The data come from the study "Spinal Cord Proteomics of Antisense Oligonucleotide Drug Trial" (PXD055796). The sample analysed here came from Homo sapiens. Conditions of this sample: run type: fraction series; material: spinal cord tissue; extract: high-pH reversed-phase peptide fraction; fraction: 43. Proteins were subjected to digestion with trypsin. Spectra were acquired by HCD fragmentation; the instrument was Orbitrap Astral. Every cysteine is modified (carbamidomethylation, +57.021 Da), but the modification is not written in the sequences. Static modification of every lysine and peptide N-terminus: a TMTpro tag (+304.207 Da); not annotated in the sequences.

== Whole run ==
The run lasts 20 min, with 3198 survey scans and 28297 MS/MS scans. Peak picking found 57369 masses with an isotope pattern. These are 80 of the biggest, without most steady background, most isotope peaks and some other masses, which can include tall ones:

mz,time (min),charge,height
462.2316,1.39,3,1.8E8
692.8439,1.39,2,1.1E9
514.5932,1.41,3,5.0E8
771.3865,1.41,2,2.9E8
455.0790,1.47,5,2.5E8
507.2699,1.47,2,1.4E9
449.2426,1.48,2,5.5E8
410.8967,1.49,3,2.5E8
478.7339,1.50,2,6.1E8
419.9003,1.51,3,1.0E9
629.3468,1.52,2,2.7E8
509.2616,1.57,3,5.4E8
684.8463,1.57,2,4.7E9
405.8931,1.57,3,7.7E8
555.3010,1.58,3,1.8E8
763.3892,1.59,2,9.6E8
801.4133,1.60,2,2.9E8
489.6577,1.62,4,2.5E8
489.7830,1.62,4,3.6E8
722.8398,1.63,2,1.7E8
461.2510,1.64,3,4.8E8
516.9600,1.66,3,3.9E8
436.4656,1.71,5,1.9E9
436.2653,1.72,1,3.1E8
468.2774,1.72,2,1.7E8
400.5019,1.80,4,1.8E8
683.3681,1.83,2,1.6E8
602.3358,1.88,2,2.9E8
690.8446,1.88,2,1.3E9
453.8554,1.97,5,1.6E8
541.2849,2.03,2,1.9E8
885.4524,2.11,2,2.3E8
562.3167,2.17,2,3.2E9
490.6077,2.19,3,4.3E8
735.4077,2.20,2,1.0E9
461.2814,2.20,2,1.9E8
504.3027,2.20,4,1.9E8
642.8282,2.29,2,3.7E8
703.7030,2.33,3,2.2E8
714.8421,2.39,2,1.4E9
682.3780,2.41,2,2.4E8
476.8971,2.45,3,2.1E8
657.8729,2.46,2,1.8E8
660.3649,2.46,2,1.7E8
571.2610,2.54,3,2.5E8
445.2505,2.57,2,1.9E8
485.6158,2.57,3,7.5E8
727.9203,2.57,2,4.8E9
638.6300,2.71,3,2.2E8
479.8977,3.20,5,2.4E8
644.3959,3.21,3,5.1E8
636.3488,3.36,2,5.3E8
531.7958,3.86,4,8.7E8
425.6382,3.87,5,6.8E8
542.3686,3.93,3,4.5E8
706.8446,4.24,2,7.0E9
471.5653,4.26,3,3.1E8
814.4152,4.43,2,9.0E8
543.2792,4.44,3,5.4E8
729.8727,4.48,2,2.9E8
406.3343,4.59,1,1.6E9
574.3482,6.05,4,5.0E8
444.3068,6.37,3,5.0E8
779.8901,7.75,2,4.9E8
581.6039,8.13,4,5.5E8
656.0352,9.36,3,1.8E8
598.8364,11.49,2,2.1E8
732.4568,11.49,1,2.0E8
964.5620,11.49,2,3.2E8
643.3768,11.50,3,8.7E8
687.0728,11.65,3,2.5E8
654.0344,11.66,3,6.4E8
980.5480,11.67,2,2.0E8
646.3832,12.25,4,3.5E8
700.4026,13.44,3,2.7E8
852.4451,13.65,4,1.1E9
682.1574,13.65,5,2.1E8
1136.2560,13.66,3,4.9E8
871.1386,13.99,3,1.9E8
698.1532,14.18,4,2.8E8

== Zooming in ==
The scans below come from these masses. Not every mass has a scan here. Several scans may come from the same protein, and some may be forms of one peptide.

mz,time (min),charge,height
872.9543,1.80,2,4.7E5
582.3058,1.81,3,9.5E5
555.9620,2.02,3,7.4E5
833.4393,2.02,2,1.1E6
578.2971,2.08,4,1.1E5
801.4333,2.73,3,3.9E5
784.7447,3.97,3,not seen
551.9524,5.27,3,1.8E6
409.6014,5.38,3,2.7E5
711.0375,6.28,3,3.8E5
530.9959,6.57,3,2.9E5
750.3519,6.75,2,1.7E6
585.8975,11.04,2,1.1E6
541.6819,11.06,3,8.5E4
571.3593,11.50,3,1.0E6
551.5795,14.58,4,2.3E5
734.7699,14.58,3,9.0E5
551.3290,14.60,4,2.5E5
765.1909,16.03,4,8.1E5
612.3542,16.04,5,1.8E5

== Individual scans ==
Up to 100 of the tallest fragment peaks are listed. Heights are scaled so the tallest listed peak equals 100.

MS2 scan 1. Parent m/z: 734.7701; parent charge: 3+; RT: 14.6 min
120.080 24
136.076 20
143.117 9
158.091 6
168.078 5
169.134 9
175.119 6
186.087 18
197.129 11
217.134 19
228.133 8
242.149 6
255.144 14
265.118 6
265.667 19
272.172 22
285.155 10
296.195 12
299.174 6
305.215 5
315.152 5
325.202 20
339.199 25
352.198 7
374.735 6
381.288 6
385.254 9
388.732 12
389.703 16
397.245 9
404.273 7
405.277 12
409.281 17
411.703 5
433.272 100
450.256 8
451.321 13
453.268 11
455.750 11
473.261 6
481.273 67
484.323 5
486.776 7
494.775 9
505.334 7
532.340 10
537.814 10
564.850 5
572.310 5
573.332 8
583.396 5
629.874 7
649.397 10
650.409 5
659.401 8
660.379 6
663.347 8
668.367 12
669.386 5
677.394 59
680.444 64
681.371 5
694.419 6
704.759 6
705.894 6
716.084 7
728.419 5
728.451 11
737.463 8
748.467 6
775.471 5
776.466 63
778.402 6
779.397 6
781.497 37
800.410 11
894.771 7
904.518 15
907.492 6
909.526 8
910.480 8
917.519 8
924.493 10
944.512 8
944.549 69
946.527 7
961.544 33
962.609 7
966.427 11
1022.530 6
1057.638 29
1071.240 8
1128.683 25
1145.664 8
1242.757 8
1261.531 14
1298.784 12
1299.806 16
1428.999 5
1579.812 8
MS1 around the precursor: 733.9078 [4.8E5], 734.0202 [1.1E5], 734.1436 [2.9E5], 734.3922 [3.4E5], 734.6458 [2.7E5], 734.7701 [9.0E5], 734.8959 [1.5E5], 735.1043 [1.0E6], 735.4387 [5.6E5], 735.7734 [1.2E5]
Peak assignments: [(120.080, "Imm-F"), (136.076, "Imm-Y"), (158.091, "y(1)-NH3"), (169.134, "internal PV-CO"), (175.119, "y(1)"), (186.087, "internal QG"), (197.129, "internal PV"), (228.133, "internal VQ"), (242.149, "internal GLA"), (255.144, "y(2)-NH3"), (265.118, "internal YT"), (272.172, "y(2)"), (285.155, "internal VQG"), (296.195, "internal PVV"), (299.174, "internal QGL"), (305.215, "whole tag"), (385.254, "y(3)"), (397.245, "internal TPVV"), (405.277, "a(1)"), (409.281, "internal PVVL"), (433.272, "b(1)"), (484.323, "y(4)"), (564.850, "y(10)^2"), (583.396, "y(5)"), (649.397, "a(3)"), (660.379, "b(3)-NH3"), (677.394, "b(3)"), (680.444, "y(6)"), (748.467, "a(4)"), (776.466, "b(4)"), (781.497, "y(7)"), (904.518, "b(5)"), (944.512, "b(6)-NH3"), (944.549, "y(8)"), (961.544, "b(6)"), (1057.638, "y(9)"), (1128.683, "y(10)"), (1145.664, "b(8)"), (1298.784, "y(12)")]
Sequences that fit:
1. QPFVQGLALYTPVVLPR (almost certain)
Source protein: Angiotensinogen (AGT, P01019)

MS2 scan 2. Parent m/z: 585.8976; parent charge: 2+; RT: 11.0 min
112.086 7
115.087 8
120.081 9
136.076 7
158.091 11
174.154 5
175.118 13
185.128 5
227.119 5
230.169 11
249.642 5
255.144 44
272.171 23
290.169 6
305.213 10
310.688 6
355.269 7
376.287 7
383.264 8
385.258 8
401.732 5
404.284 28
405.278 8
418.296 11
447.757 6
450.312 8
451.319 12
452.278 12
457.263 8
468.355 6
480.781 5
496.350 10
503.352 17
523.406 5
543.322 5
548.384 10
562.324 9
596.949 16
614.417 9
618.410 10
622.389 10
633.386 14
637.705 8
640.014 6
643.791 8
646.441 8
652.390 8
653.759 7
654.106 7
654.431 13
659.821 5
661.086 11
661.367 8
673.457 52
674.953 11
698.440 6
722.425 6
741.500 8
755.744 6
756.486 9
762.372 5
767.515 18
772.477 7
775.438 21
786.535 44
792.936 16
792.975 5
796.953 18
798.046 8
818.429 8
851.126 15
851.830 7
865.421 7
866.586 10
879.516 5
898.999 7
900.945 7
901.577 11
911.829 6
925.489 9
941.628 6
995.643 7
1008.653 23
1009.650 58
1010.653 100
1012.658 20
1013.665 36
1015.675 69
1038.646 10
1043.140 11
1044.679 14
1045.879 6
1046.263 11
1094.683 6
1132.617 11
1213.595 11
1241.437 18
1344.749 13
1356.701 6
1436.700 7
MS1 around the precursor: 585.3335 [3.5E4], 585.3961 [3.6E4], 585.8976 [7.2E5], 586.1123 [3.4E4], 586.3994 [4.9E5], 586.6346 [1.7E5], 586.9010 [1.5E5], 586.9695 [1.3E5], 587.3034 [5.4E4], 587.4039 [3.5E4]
Peak assignments: [(112.086, "Imm-R-NH3"), (158.091, "y(1)-NH3"), (175.118, "y(1)"), (255.144, "y(2)-NH3"), (272.171, "y(2)"), (305.213, "whole tag"), (376.287, "a(1)"), (383.264, "internal VLGL"), (385.258, "y(3)"), (404.284, "b(1)"), (503.352, "b(2)"), (673.457, "b(4)"), (767.515, "y(7)"), (786.535, "b(5)")]
Sequences that fit:
1. VVLGLLPR (almost certain)
Source protein: Platelet-activating factor acetylhydrolase IB subunit alpha1 (PAFAH1B3, Q15102)

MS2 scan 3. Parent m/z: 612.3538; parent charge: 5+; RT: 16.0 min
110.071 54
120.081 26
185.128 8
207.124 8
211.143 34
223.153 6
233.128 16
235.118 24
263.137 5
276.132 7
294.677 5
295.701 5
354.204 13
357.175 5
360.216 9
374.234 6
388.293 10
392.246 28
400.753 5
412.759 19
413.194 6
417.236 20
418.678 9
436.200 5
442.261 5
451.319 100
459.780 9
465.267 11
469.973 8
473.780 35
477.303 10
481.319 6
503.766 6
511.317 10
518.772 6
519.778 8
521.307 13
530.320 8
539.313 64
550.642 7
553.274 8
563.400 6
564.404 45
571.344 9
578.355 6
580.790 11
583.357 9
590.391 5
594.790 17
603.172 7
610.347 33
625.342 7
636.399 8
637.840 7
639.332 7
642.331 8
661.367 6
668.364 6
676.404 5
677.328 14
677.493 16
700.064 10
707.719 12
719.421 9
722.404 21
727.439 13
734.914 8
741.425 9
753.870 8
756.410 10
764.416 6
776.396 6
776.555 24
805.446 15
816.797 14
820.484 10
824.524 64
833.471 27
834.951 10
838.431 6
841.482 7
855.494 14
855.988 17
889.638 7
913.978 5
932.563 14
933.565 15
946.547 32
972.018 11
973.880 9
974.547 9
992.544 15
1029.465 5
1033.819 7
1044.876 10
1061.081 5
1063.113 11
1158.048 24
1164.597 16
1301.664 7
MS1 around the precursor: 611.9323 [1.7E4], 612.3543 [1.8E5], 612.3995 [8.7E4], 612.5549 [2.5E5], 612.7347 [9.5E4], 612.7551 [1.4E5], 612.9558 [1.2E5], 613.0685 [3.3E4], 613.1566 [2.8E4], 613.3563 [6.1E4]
Peak assignments: [(110.071, "Imm-H"), (120.081, "Imm-F"), (392.246, "b(1)"), (412.759, "y(4)^2"), (413.194, "internal FQH"), (451.319, "y(1)"), (511.317, "a(2)"), (521.307, "b(2)-H2O"), (539.313, "b(2)"), (564.404, "y(2)"), (610.347, "b(3)"), (676.404, "b(10)^2"), (677.328, "internal PHLAEE"), (707.719, "b(16)^3"), (805.446, "b(12)^2"), (816.797, "y(18)^3"), (820.484, "b(5)"), (824.524, "y(4)"), (933.565, "b(6)"), (992.544, "b(15)^2"), (1061.081, "b(16)^2")]
Sequences that fit:
1. SFAPILPHLAEEVFQHIPYIK (almost certain)
Source protein: Isoleucine--tRNA ligase, mitochondrial (IARS2, Q9NSE4)
Further peaks fit a co-eluting peptide: TALENLIVLLK (3+), giving b(4) 719.421, y(4) 776.555, b(5) 833.471, y(5) 889.638, b(6) 946.547

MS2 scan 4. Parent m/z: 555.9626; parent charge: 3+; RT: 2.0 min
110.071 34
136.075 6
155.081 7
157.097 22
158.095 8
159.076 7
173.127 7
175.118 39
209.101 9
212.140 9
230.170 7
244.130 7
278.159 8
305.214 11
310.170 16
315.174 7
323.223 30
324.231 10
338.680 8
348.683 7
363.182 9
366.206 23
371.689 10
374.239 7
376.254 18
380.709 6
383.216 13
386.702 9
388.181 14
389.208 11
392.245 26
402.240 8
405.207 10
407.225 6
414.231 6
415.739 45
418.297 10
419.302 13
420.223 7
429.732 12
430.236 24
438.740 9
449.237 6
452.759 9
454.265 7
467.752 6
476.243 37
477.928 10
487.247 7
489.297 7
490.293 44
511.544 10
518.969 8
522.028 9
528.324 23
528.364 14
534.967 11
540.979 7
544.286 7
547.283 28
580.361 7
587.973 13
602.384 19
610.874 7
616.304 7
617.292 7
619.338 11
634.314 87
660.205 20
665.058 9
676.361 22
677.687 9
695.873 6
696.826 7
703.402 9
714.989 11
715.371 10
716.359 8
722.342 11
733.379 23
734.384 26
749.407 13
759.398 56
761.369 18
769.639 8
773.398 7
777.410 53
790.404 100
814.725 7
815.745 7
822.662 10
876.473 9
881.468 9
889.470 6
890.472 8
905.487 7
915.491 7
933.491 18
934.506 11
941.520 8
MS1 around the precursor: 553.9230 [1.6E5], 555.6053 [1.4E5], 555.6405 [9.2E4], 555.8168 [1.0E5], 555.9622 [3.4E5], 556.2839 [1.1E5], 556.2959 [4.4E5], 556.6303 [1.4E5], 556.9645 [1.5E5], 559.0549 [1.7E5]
Peak assignments: [(157.097, "internal VG"), (158.095, "y(1)-NH3"), (159.076, "internal GT"), (175.118, "y(1)"), (244.130, "internal GVS"), (305.214, "whole tag"), (376.254, "b(1)"), (386.702, "y(8)-H2O^2"), (388.181, "y(3)-NH3"), (405.207, "y(3)"), (476.243, "y(4)"), (487.247, "y(10)-NH3^2"), (490.293, "b(2)"), (547.283, "y(5)"), (616.304, "y(6)-H2O"), (617.292, "y(6)-NH3"), (619.338, "b(3)"), (634.314, "y(6)"), (676.361, "b(4)"), (715.371, "y(7)-H2O"), (716.359, "y(7)-NH3"), (733.379, "y(7)"), (749.407, "a(5)"), (759.398, "b(5)-H2O"), (777.410, "b(5)"), (790.404, "y(8)"), (876.473, "b(6)"), (889.470, "y(9)"), (915.491, "b(7)-H2O"), (933.491, "b(7)")]
Sequences that fit:
1. ANEGTVGVSAATER (almost certain)
Source protein: Alkaline phosphatase, tissue-nonspecific isozyme (ALPL, P05186)

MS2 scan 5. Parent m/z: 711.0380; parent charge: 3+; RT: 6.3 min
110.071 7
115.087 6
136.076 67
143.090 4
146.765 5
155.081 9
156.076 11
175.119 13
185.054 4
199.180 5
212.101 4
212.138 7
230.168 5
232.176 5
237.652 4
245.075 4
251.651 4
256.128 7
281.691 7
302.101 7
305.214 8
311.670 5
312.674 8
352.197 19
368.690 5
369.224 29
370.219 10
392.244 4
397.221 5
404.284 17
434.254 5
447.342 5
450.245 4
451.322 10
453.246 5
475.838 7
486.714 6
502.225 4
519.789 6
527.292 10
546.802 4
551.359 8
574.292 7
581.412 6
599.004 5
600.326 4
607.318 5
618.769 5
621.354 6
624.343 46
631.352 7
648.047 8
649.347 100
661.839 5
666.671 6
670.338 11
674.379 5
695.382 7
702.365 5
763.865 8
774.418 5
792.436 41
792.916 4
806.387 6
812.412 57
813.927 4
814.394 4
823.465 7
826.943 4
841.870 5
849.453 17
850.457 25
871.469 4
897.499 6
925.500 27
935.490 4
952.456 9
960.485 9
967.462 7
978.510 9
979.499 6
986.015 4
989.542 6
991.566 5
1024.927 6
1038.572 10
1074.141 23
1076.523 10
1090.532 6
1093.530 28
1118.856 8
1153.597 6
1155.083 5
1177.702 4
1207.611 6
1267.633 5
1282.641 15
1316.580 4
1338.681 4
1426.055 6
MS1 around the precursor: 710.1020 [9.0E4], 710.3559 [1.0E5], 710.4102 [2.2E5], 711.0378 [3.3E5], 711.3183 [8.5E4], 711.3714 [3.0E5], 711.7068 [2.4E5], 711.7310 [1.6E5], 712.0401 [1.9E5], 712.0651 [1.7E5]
Peak assignments: [(136.076, "Imm-Y"), (155.081, "internal GP"), (175.119, "y(1)"), (245.075, "internal DE"), (256.128, "internal PGT"), (305.214, "whole tag"), (312.674, "y(6)^2"), (352.197, "y(3)-NH3"), (369.224, "y(3)"), (392.244, "b(1)"), (453.246, "y(4)-NH3"), (527.292, "y(5)"), (607.318, "y(6)-NH3"), (621.354, "a(3)"), (624.343, "y(6)"), (649.347, "b(3)"), (695.382, "y(7)"), (774.418, "y(8)-H2O"), (792.436, "y(8)"), (812.412, "b(4)"), (849.453, "y(9)"), (897.499, "a(5)"), (925.500, "b(5)"), (960.485, "y(10)-H2O"), (978.510, "y(10)"), (1038.572, "b(6)"), (1093.530, "y(11)"), (1153.597, "b(7)"), (1282.641, "b(8)")]
Sequences that fit:
1. SQEYLLDEGPAPGTPPR (almost certain)
Source protein: Caskin-1 (CASKIN1, Q8WXD9)

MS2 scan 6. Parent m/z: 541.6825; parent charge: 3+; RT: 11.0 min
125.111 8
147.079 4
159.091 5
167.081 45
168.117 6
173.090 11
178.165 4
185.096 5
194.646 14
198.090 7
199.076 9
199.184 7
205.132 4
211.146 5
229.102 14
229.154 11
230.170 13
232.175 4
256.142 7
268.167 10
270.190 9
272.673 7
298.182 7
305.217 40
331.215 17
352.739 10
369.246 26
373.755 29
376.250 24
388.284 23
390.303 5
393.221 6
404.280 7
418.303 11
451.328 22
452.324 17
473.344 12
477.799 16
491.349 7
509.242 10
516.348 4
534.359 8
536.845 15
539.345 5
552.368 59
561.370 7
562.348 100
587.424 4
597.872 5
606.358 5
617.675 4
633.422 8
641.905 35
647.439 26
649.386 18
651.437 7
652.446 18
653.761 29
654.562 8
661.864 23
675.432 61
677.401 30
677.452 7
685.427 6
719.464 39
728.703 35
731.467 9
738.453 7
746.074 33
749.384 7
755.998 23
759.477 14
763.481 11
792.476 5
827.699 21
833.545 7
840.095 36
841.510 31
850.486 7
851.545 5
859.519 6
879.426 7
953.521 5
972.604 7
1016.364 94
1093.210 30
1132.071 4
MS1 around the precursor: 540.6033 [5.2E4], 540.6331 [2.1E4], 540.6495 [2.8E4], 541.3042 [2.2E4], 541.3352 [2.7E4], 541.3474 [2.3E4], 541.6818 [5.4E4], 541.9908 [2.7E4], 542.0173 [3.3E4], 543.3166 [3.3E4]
Peak assignments: [(268.167, "internal GLP"), (373.755, "y(4)-H2O^2"), (390.303, "a(1)"), (418.303, "b(1)"), (451.328, "y(1)"), (534.359, "a(3)"), (552.368, "y(2)"), (562.348, "b(3)"), (633.422, "y(3)-H2O"), (647.439, "a(4)"), (651.437, "y(3)"), (675.432, "b(4)"), (833.545, "y(5)-H2O"), (841.510, "b(6)-H2O"), (851.545, "y(5)"), (859.519, "b(6)"), (972.604, "b(7)")]
Sequences that fit:
1. LSGLPSLVTK (almost certain)
Source protein: Peroxisomal acyl-coenzyme A oxidase 2 (ACOX2, Q99424)

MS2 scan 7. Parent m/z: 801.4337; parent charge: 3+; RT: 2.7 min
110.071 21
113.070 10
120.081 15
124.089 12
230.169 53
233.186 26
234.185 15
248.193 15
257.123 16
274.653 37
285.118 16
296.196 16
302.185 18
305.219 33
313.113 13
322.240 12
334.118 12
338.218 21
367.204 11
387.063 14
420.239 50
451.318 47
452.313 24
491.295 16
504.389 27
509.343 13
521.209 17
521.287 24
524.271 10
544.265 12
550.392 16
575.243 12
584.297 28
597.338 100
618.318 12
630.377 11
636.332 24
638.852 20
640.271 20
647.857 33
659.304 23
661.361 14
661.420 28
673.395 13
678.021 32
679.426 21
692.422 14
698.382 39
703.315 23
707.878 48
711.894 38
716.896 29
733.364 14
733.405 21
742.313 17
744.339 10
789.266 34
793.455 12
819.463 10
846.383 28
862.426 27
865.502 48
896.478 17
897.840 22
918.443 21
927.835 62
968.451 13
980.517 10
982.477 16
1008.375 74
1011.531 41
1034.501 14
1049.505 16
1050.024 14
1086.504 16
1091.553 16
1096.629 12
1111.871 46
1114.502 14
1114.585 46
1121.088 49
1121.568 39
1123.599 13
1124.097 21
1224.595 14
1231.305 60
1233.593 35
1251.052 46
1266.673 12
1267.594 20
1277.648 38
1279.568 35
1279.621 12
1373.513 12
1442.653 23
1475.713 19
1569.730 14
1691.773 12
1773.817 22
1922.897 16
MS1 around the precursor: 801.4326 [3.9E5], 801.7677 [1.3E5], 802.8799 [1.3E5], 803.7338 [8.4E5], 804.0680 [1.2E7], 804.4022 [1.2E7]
Peak assignments: [(420.239, "b(1)"), (451.318, "y(1)"), (491.295, "b(3)^2"), (550.392, "y(2)"), (597.338, "b(5)^2"), (638.852, "b(6)-H2O^2"), (647.857, "b(6)^2"), (661.420, "y(3)-H2O"), (679.426, "y(3)"), (711.894, "b(7)^2"), (862.426, "b(10)^2"), (865.502, "y(5)"), (918.443, "b(11)-NH3^2"), (980.517, "y(6)"), (1091.553, "y(7)-NH3")]
Sequences that fit:
1. DKEPDTQDADEVK (almost certain)
Source protein: Kinesin heavy chain isoform 5A (KIF5A, Q12840)

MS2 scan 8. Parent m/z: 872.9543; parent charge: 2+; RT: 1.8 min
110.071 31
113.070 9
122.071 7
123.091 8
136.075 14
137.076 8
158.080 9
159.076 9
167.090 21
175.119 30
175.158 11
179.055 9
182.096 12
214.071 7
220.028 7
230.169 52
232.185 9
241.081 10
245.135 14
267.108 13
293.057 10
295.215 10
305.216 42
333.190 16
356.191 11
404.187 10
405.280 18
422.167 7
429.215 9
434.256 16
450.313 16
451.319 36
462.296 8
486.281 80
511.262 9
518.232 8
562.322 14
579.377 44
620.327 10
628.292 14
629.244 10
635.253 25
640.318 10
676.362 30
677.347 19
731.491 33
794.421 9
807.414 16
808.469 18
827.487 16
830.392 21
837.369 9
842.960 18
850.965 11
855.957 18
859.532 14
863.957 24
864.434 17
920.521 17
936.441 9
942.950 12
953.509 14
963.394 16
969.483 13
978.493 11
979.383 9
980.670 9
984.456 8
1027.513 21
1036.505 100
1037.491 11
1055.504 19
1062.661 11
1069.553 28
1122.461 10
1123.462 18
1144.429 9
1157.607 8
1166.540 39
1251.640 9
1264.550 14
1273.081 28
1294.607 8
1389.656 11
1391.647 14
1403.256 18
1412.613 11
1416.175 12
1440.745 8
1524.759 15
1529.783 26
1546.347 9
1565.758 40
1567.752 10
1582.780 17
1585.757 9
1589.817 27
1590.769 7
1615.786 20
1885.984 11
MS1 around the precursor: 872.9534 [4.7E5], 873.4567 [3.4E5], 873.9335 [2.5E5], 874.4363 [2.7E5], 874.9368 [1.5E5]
Peak assignments: [(305.216, "whole tag"), (405.280, "a(1)"), (451.319, "y(1)"), (562.322, "b(2)"), (579.377, "y(2)"), (676.362, "b(3)"), (807.414, "b(4)"), (863.957, "precursor-H2O^2"), (864.434, "precursor-NH3^2"), (936.441, "b(5)"), (1037.491, "b(6)"), (1069.553, "y(6)"), (1166.540, "b(7)"), (1294.607, "b(8)")]
Sequences that fit:
1. QENMETEQK (almost certain)
Source protein: Kinesin heavy chain isoform 5A (KIF5A, Q12840)

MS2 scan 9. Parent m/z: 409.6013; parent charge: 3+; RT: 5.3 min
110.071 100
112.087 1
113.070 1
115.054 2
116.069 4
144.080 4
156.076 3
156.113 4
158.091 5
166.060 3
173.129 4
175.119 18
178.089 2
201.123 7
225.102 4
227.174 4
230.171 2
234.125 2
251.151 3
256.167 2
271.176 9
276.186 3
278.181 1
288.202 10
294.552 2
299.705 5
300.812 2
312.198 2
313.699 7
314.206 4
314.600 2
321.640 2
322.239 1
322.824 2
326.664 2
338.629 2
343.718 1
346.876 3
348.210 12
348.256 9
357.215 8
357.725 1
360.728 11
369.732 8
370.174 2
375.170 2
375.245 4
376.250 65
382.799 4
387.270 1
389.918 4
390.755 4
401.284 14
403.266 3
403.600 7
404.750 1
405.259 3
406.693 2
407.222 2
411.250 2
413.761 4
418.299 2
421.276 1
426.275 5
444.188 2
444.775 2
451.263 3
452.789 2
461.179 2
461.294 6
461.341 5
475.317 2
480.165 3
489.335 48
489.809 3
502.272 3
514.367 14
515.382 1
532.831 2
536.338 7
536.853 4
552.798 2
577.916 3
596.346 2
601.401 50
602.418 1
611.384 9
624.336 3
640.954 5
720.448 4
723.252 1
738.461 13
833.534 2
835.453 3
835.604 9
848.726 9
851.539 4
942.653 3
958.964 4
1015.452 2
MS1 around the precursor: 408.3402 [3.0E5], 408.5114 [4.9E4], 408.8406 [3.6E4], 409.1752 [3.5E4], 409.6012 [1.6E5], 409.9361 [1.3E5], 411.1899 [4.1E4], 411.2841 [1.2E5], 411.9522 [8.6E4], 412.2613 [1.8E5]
Peak assignments: [(110.071, "Imm-H"), (112.087, "Imm-R-NH3"), (158.091, "y(1)-NH3"), (173.129, "internal SL-CO"), (175.119, "y(1)"), (201.123, "internal SL"), (227.174, "internal LL"), (251.151, "internal LH"), (271.176, "y(2)-NH3"), (288.202, "y(2)"), (313.699, "b(3)^2"), (314.206, "internal SLL"), (348.210, "b(4)-H2O^2"), (348.256, "a(1)"), (357.215, "b(4)^2"), (360.728, "y(6)-H2O^2"), (369.732, "y(6)^2"), (376.250, "b(1)"), (401.284, "y(3)"), (403.600, "precursor-H2O^3"), (404.750, "b(5)-H2O^2"), (413.761, "b(5)^2"), (426.275, "y(7)^2"), (451.263, "internal LHSL"), (461.294, "b(6)-H2O^2"), (461.341, "a(2)"), (489.335, "b(2)"), (514.367, "y(4)"), (601.401, "y(5)"), (720.448, "y(6)-H2O"), (738.461, "y(6)"), (833.534, "y(7)-H2O"), (851.539, "y(7)")]
Sequences that fit:
1. ALHSLLLR (almost certain)
Source protein: Platelet-activating factor acetylhydrolase IB subunit alpha1 (PAFAH1B3, Q15102)

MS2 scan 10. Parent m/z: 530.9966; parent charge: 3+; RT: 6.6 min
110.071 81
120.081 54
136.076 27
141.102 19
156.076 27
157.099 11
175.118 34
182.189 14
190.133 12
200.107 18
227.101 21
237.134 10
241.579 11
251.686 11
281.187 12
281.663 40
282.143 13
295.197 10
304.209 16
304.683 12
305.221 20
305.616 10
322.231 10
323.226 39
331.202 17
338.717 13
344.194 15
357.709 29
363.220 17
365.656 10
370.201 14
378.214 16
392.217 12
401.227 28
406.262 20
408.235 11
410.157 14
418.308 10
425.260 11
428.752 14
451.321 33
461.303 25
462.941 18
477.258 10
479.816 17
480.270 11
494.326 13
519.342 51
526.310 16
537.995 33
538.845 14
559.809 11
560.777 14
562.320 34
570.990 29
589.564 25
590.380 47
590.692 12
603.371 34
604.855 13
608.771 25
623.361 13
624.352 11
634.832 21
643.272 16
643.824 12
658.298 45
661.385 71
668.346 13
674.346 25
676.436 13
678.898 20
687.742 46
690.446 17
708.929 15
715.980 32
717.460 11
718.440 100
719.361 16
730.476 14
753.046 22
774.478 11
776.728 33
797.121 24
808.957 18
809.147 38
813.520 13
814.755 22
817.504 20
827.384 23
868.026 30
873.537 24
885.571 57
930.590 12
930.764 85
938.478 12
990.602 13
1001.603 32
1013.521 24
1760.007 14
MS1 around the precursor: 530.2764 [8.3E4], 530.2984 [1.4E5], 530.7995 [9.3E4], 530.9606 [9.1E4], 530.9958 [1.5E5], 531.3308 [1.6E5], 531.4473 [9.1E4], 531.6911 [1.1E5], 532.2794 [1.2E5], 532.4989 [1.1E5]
Peak assignments: [(110.071, "Imm-H"), (175.118, "y(1)"), (281.663, "y(4)^2"), (331.202, "y(5)^2"), (406.262, "b(1)"), (408.235, "y(3)-NH3"), (425.260, "y(3)"), (519.342, "b(2)"), (562.320, "y(4)"), (590.380, "b(3)"), (661.385, "y(5)"), (690.446, "a(4)"), (708.929, "b(10)^2"), (718.440, "b(4)"), (774.478, "y(6)"), (817.504, "b(5)"), (873.537, "y(7)"), (930.590, "b(6)"), (1001.603, "y(8)")]
Sequences that fit:
1. TIAQVLVHLHR (almost certain)
Source protein: Gamma-soluble NSF attachment protein (NAPG, Q99747)

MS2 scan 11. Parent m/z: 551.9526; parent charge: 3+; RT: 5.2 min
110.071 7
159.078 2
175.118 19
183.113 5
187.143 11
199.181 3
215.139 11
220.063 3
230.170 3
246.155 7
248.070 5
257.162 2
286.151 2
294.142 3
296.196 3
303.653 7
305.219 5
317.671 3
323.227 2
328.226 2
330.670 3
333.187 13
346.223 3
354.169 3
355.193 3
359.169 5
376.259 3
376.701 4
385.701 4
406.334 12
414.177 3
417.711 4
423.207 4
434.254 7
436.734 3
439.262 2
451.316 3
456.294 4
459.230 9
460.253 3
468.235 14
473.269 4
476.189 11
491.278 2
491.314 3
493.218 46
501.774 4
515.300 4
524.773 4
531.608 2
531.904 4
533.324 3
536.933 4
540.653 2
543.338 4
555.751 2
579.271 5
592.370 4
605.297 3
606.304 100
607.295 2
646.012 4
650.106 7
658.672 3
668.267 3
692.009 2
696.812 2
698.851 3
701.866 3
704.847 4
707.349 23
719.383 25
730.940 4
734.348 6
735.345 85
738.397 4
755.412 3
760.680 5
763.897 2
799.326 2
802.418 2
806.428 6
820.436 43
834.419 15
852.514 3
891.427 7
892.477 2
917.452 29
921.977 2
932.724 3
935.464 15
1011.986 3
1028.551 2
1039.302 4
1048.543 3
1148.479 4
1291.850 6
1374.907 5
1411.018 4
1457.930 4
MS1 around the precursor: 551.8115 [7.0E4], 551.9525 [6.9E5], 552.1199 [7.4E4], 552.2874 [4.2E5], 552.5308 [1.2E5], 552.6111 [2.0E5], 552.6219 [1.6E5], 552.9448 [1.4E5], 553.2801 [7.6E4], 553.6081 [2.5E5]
Peak assignments: [(159.078, "internal SA"), (175.118, "y(1)"), (187.143, "internal TL-CO"), (215.139, "internal TL"), (246.155, "y(2)"), (248.070, "internal CS"), (303.653, "y(5)^2"), (333.187, "y(3)"), (434.254, "b(1)"), (460.253, "y(8)^2"), (473.269, "b(2)-H2O"), (476.189, "y(4)-NH3"), (491.278, "b(2)"), (493.218, "y(4)"), (524.773, "y(9)^2"), (606.304, "b(3)"), (707.349, "a(4)"), (719.383, "y(6)"), (735.345, "b(4)"), (802.418, "y(7)-H2O"), (820.436, "y(7)"), (834.419, "b(5)"), (917.452, "b(6)-H2O"), (935.464, "b(6)"), (1048.543, "b(7)")]
Sequences that fit:
1. EGDEVTLICSAR (almost certain)
Source protein: Basal cell adhesion molecule (BCAM, P50895)

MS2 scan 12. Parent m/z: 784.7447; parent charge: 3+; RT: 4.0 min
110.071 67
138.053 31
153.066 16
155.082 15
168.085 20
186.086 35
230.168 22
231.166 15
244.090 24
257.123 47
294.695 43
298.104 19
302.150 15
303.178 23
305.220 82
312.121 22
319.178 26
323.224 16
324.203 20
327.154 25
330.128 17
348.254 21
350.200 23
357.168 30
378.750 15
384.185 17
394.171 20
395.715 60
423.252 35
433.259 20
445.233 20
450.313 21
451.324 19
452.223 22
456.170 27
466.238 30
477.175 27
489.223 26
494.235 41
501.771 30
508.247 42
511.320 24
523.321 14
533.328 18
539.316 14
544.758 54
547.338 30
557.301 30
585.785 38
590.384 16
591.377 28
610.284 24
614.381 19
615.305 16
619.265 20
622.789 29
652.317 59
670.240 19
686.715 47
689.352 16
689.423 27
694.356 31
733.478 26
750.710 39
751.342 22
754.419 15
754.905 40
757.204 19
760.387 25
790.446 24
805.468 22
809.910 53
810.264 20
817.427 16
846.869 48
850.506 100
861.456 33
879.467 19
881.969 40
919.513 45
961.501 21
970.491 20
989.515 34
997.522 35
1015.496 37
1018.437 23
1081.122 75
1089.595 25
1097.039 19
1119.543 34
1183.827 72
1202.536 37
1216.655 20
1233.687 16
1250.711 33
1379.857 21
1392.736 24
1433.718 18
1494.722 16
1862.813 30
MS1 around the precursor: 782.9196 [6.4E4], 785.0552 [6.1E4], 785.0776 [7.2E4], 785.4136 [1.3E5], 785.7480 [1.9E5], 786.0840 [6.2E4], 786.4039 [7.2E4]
Peak assignments: [(110.071, "Imm-H"), (294.695, "y(2)^2"), (451.324, "y(1)"), (533.328, "b(2)"), (689.423, "y(3)"), (861.456, "b(5)"), (919.513, "y(5)"), (1119.543, "b(7)"), (1216.655, "y(8)-NH3"), (1233.687, "y(8)"), (1433.718, "b(10)")]
Sequences that fit:
1. IDQEAEENSLTETHK (highly likely)
Source protein: Formin-2 (FMN2, Q9NZ56)

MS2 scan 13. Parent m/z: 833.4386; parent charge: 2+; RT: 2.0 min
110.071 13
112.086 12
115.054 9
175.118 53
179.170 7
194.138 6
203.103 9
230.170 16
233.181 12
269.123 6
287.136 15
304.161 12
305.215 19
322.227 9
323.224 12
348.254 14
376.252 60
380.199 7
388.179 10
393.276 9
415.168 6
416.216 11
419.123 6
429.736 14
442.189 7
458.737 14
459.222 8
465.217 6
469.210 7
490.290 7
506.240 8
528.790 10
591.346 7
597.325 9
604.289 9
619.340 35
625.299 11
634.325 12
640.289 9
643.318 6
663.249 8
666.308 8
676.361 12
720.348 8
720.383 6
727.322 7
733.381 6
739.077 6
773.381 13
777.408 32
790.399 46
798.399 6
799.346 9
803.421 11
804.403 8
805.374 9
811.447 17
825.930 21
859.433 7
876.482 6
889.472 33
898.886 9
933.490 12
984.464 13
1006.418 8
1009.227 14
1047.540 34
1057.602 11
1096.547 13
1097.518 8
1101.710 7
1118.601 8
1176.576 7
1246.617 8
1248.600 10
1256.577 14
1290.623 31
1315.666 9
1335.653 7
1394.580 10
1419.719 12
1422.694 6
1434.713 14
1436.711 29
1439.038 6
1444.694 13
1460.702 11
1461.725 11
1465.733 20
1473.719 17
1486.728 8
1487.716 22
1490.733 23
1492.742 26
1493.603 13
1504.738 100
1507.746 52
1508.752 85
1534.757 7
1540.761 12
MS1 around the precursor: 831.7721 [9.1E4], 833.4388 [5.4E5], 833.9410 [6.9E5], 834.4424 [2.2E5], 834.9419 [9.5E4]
Same neutral mass as scan 4, at another charge and at about the same time. Shared peaks include that scan's b(5), b(6), b(7), y(1), y(6), y(7), y(8) and y(9).
Peak assignments: [(112.086, "Imm-R-NH3"), (175.118, "y(1)"), (287.136, "y(2)-NH3"), (304.161, "y(2)"), (305.215, "whole tag"), (348.254, "a(1)"), (376.252, "b(1)"), (388.179, "y(3)-NH3"), (459.222, "y(4)-NH3"), (490.290, "b(2)"), (591.346, "a(3)"), (619.340, "b(3)"), (634.325, "y(6)"), (676.361, "b(4)"), (733.381, "y(7)"), (773.381, "y(8)-NH3"), (777.408, "b(5)"), (790.399, "y(8)"), (859.433, "b(6)-NH3"), (876.482, "b(6)"), (889.472, "y(9)"), (933.490, "b(7)"), (1047.540, "y(11)"), (1176.576, "y(12)"), (1290.623, "y(13)")]
Sequences that fit:
1. ANEGTVGVSAATER (almost certain)
Source protein: Alkaline phosphatase, tissue-nonspecific isozyme (ALPL, P05186)

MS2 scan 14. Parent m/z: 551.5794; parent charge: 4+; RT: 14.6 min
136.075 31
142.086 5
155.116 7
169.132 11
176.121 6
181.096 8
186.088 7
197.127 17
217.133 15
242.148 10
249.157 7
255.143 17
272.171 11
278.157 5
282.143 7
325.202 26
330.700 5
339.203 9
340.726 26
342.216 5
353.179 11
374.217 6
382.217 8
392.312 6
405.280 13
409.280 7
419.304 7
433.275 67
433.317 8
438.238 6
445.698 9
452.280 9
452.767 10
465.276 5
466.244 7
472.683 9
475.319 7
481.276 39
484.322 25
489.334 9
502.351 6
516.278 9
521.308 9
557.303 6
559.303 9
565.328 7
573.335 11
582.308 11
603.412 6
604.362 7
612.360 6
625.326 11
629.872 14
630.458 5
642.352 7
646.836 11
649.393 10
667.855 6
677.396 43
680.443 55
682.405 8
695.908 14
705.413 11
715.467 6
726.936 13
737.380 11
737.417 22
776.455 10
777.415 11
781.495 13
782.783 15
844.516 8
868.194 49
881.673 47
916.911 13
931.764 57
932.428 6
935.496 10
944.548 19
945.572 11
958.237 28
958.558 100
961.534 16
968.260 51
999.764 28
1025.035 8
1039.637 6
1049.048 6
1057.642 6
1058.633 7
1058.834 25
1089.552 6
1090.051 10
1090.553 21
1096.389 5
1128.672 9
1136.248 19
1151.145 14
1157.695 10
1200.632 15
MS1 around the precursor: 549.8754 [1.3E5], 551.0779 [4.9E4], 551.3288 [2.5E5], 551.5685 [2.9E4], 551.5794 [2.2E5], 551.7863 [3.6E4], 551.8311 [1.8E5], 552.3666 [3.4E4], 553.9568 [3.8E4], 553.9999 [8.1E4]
Peak assignments: [(136.075, "Imm-Y"), (242.148, "internal GLA"), (255.143, "y(2)-NH3"), (272.171, "y(2)"), (340.726, "y(6)^2"), (405.280, "a(1)"), (409.280, "internal PVVL"), (433.275, "b(1)"), (484.322, "y(4)"), (649.393, "a(3)"), (677.396, "b(3)"), (680.443, "y(6)"), (705.413, "y(13)-NH3^2"), (776.455, "b(4)"), (781.495, "y(7)"), (944.548, "y(8)"), (961.534, "b(6)"), (1039.637, "y(9)-H2O"), (1057.642, "y(9)"), (1128.672, "y(10)")]
Sequences that fit:
1. QPFVQGLALYTPVVLPR isolated at M+1 (almost certain)
Source protein: Angiotensinogen (AGT, P01019)

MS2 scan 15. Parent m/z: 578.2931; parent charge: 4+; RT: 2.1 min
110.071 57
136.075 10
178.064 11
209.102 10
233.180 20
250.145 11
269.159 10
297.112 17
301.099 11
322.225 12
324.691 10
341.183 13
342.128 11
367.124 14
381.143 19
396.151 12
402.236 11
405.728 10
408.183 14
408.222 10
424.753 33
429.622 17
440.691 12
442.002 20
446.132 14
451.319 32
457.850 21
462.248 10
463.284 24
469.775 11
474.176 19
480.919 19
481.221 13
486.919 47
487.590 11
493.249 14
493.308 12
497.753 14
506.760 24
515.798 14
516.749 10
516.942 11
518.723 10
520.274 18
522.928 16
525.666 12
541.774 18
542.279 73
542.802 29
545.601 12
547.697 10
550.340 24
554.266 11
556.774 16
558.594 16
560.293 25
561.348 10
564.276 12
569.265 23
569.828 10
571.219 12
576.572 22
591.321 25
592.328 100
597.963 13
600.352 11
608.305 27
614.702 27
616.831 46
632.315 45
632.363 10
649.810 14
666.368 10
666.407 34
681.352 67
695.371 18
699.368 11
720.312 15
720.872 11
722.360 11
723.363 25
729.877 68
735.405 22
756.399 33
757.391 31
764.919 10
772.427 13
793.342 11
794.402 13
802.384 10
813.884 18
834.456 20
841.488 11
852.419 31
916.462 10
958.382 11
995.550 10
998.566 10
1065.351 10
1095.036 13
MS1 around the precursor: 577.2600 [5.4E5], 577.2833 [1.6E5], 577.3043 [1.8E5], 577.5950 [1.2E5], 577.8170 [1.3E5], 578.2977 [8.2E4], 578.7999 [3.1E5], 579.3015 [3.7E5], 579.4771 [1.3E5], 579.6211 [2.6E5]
Peak assignments: [(110.071, "Imm-H"), (342.128, "internal PED"), (402.236, "y(4)^2"), (451.319, "y(1)"), (463.284, "b(2)"), (486.919, "y(11)^3"), (515.798, "y(7)^2"), (592.328, "b(3)"), (616.831, "y(9)^2"), (666.407, "y(3)"), (681.352, "y(10)^2"), (695.371, "a(4)"), (720.872, "y(11)-H2O^2"), (723.363, "b(4)"), (729.877, "y(11)^2"), (794.402, "y(12)^2"), (813.884, "b(13)-H2O^2"), (852.419, "b(5)")]
Sequences that fit:
1. SAEMEPEDSGGIHSQK (almost certain)
Source protein: Kinesin heavy chain isoform 5A (KIF5A, Q12840)

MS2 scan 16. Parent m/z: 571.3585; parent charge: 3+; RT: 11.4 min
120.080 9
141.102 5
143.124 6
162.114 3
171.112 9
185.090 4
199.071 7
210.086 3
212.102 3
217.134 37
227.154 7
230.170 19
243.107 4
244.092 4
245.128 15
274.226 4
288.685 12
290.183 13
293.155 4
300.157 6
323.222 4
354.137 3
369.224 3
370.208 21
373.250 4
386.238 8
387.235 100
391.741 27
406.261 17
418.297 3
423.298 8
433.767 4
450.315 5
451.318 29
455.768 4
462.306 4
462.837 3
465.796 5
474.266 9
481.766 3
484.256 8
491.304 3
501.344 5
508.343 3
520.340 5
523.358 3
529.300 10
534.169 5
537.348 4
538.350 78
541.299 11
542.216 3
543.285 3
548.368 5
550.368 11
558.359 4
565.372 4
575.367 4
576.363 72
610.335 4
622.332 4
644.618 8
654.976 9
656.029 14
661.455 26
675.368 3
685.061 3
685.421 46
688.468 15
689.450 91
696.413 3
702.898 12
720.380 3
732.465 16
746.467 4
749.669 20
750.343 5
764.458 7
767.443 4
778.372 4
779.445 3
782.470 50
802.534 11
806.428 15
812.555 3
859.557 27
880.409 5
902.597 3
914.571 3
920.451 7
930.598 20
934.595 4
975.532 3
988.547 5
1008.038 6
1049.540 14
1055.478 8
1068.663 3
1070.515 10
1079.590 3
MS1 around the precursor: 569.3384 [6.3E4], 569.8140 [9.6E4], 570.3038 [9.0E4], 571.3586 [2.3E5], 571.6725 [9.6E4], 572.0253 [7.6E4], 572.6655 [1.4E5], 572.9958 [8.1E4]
Peak assignments: [(120.080, "Imm-F"), (171.112, "internal IG"), (217.134, "internal PF-CO"), (245.128, "internal PF"), (391.741, "y(4)^2"), (406.261, "b(1)"), (451.318, "y(1)"), (455.768, "y(6)^2"), (520.340, "y(2)-H2O"), (538.350, "y(2)"), (548.368, "a(3)"), (558.359, "b(3)-H2O"), (576.363, "b(3)"), (661.455, "a(4)"), (685.421, "y(3)"), (689.450, "b(4)"), (764.458, "y(4)-H2O"), (782.470, "y(4)"), (802.534, "b(5)"), (859.557, "b(6)"), (902.597, "a(7)"), (930.598, "b(7)")]
Sequences that fit:
1. TIGIIGAPFSK (almost certain)
Source protein: Arginase-1 (ARG1, P05089)

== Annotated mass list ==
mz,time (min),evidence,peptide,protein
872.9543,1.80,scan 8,QENMETEQK,KIF5A
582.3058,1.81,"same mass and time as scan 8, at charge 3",QENMETEQK,KIF5A
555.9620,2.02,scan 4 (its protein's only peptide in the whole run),ANEGTVGVSAATER,ALPL (rests on one peptide)
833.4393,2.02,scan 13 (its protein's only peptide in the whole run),ANEGTVGVSAATER,ALPL (rests on one peptide)
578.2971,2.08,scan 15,SAEMEPEDSGGIHSQK,KIF5A
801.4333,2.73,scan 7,DKEPDTQDADEVK,KIF5A
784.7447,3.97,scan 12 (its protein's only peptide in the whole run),IDQEAEENSLTETHK,FMN2 (rests on one peptide)
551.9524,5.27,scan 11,EGDEVTLICSAR,BCAM
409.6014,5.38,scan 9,ALHSLLLR,PAFAH1B3
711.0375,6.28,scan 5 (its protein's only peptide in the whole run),SQEYLLDEGPAPGTPPR,CASKIN1 (rests on one peptide)
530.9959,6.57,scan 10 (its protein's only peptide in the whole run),TIAQVLVHLHR,NAPG (rests on one peptide)
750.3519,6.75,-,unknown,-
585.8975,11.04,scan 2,VVLGLLPR,PAFAH1B3
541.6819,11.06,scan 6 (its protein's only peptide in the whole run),LSGLPSLVTK,ACOX2 (rests on one peptide)
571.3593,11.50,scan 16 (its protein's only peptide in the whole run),TIGIIGAPFSK,ARG1 (rests on one peptide)
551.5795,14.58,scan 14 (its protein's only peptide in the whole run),QPFVQGLALYTPVVLPR isolated at M+1,AGT (rests on one peptide)
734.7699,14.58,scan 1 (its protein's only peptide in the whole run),QPFVQGLALYTPVVLPR,AGT (rests on one peptide)
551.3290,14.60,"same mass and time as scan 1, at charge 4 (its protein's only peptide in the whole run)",QPFVQGLALYTPVVLPR,AGT (rests on one peptide)
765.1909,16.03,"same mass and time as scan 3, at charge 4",SFAPILPHLAEEVFQHIPYIK,IARS2
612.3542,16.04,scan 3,SFAPILPHLAEEVFQHIPYIK,IARS2

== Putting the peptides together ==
- Scans 2 and 9: 2 peptides of Platelet-activating factor acetylhydrolase IB subunit alpha1 (PAFAH1B3, Q15102). These scans cover residues 134-141 and 207-214 of its 231 residues.
- Scans 7, 8 and 15: 3 peptides of Kinesin heavy chain isoform 5A (KIF5A, Q12840). These scans cover residues 215-223, 684-696 and 812-827 of its 1032 residues.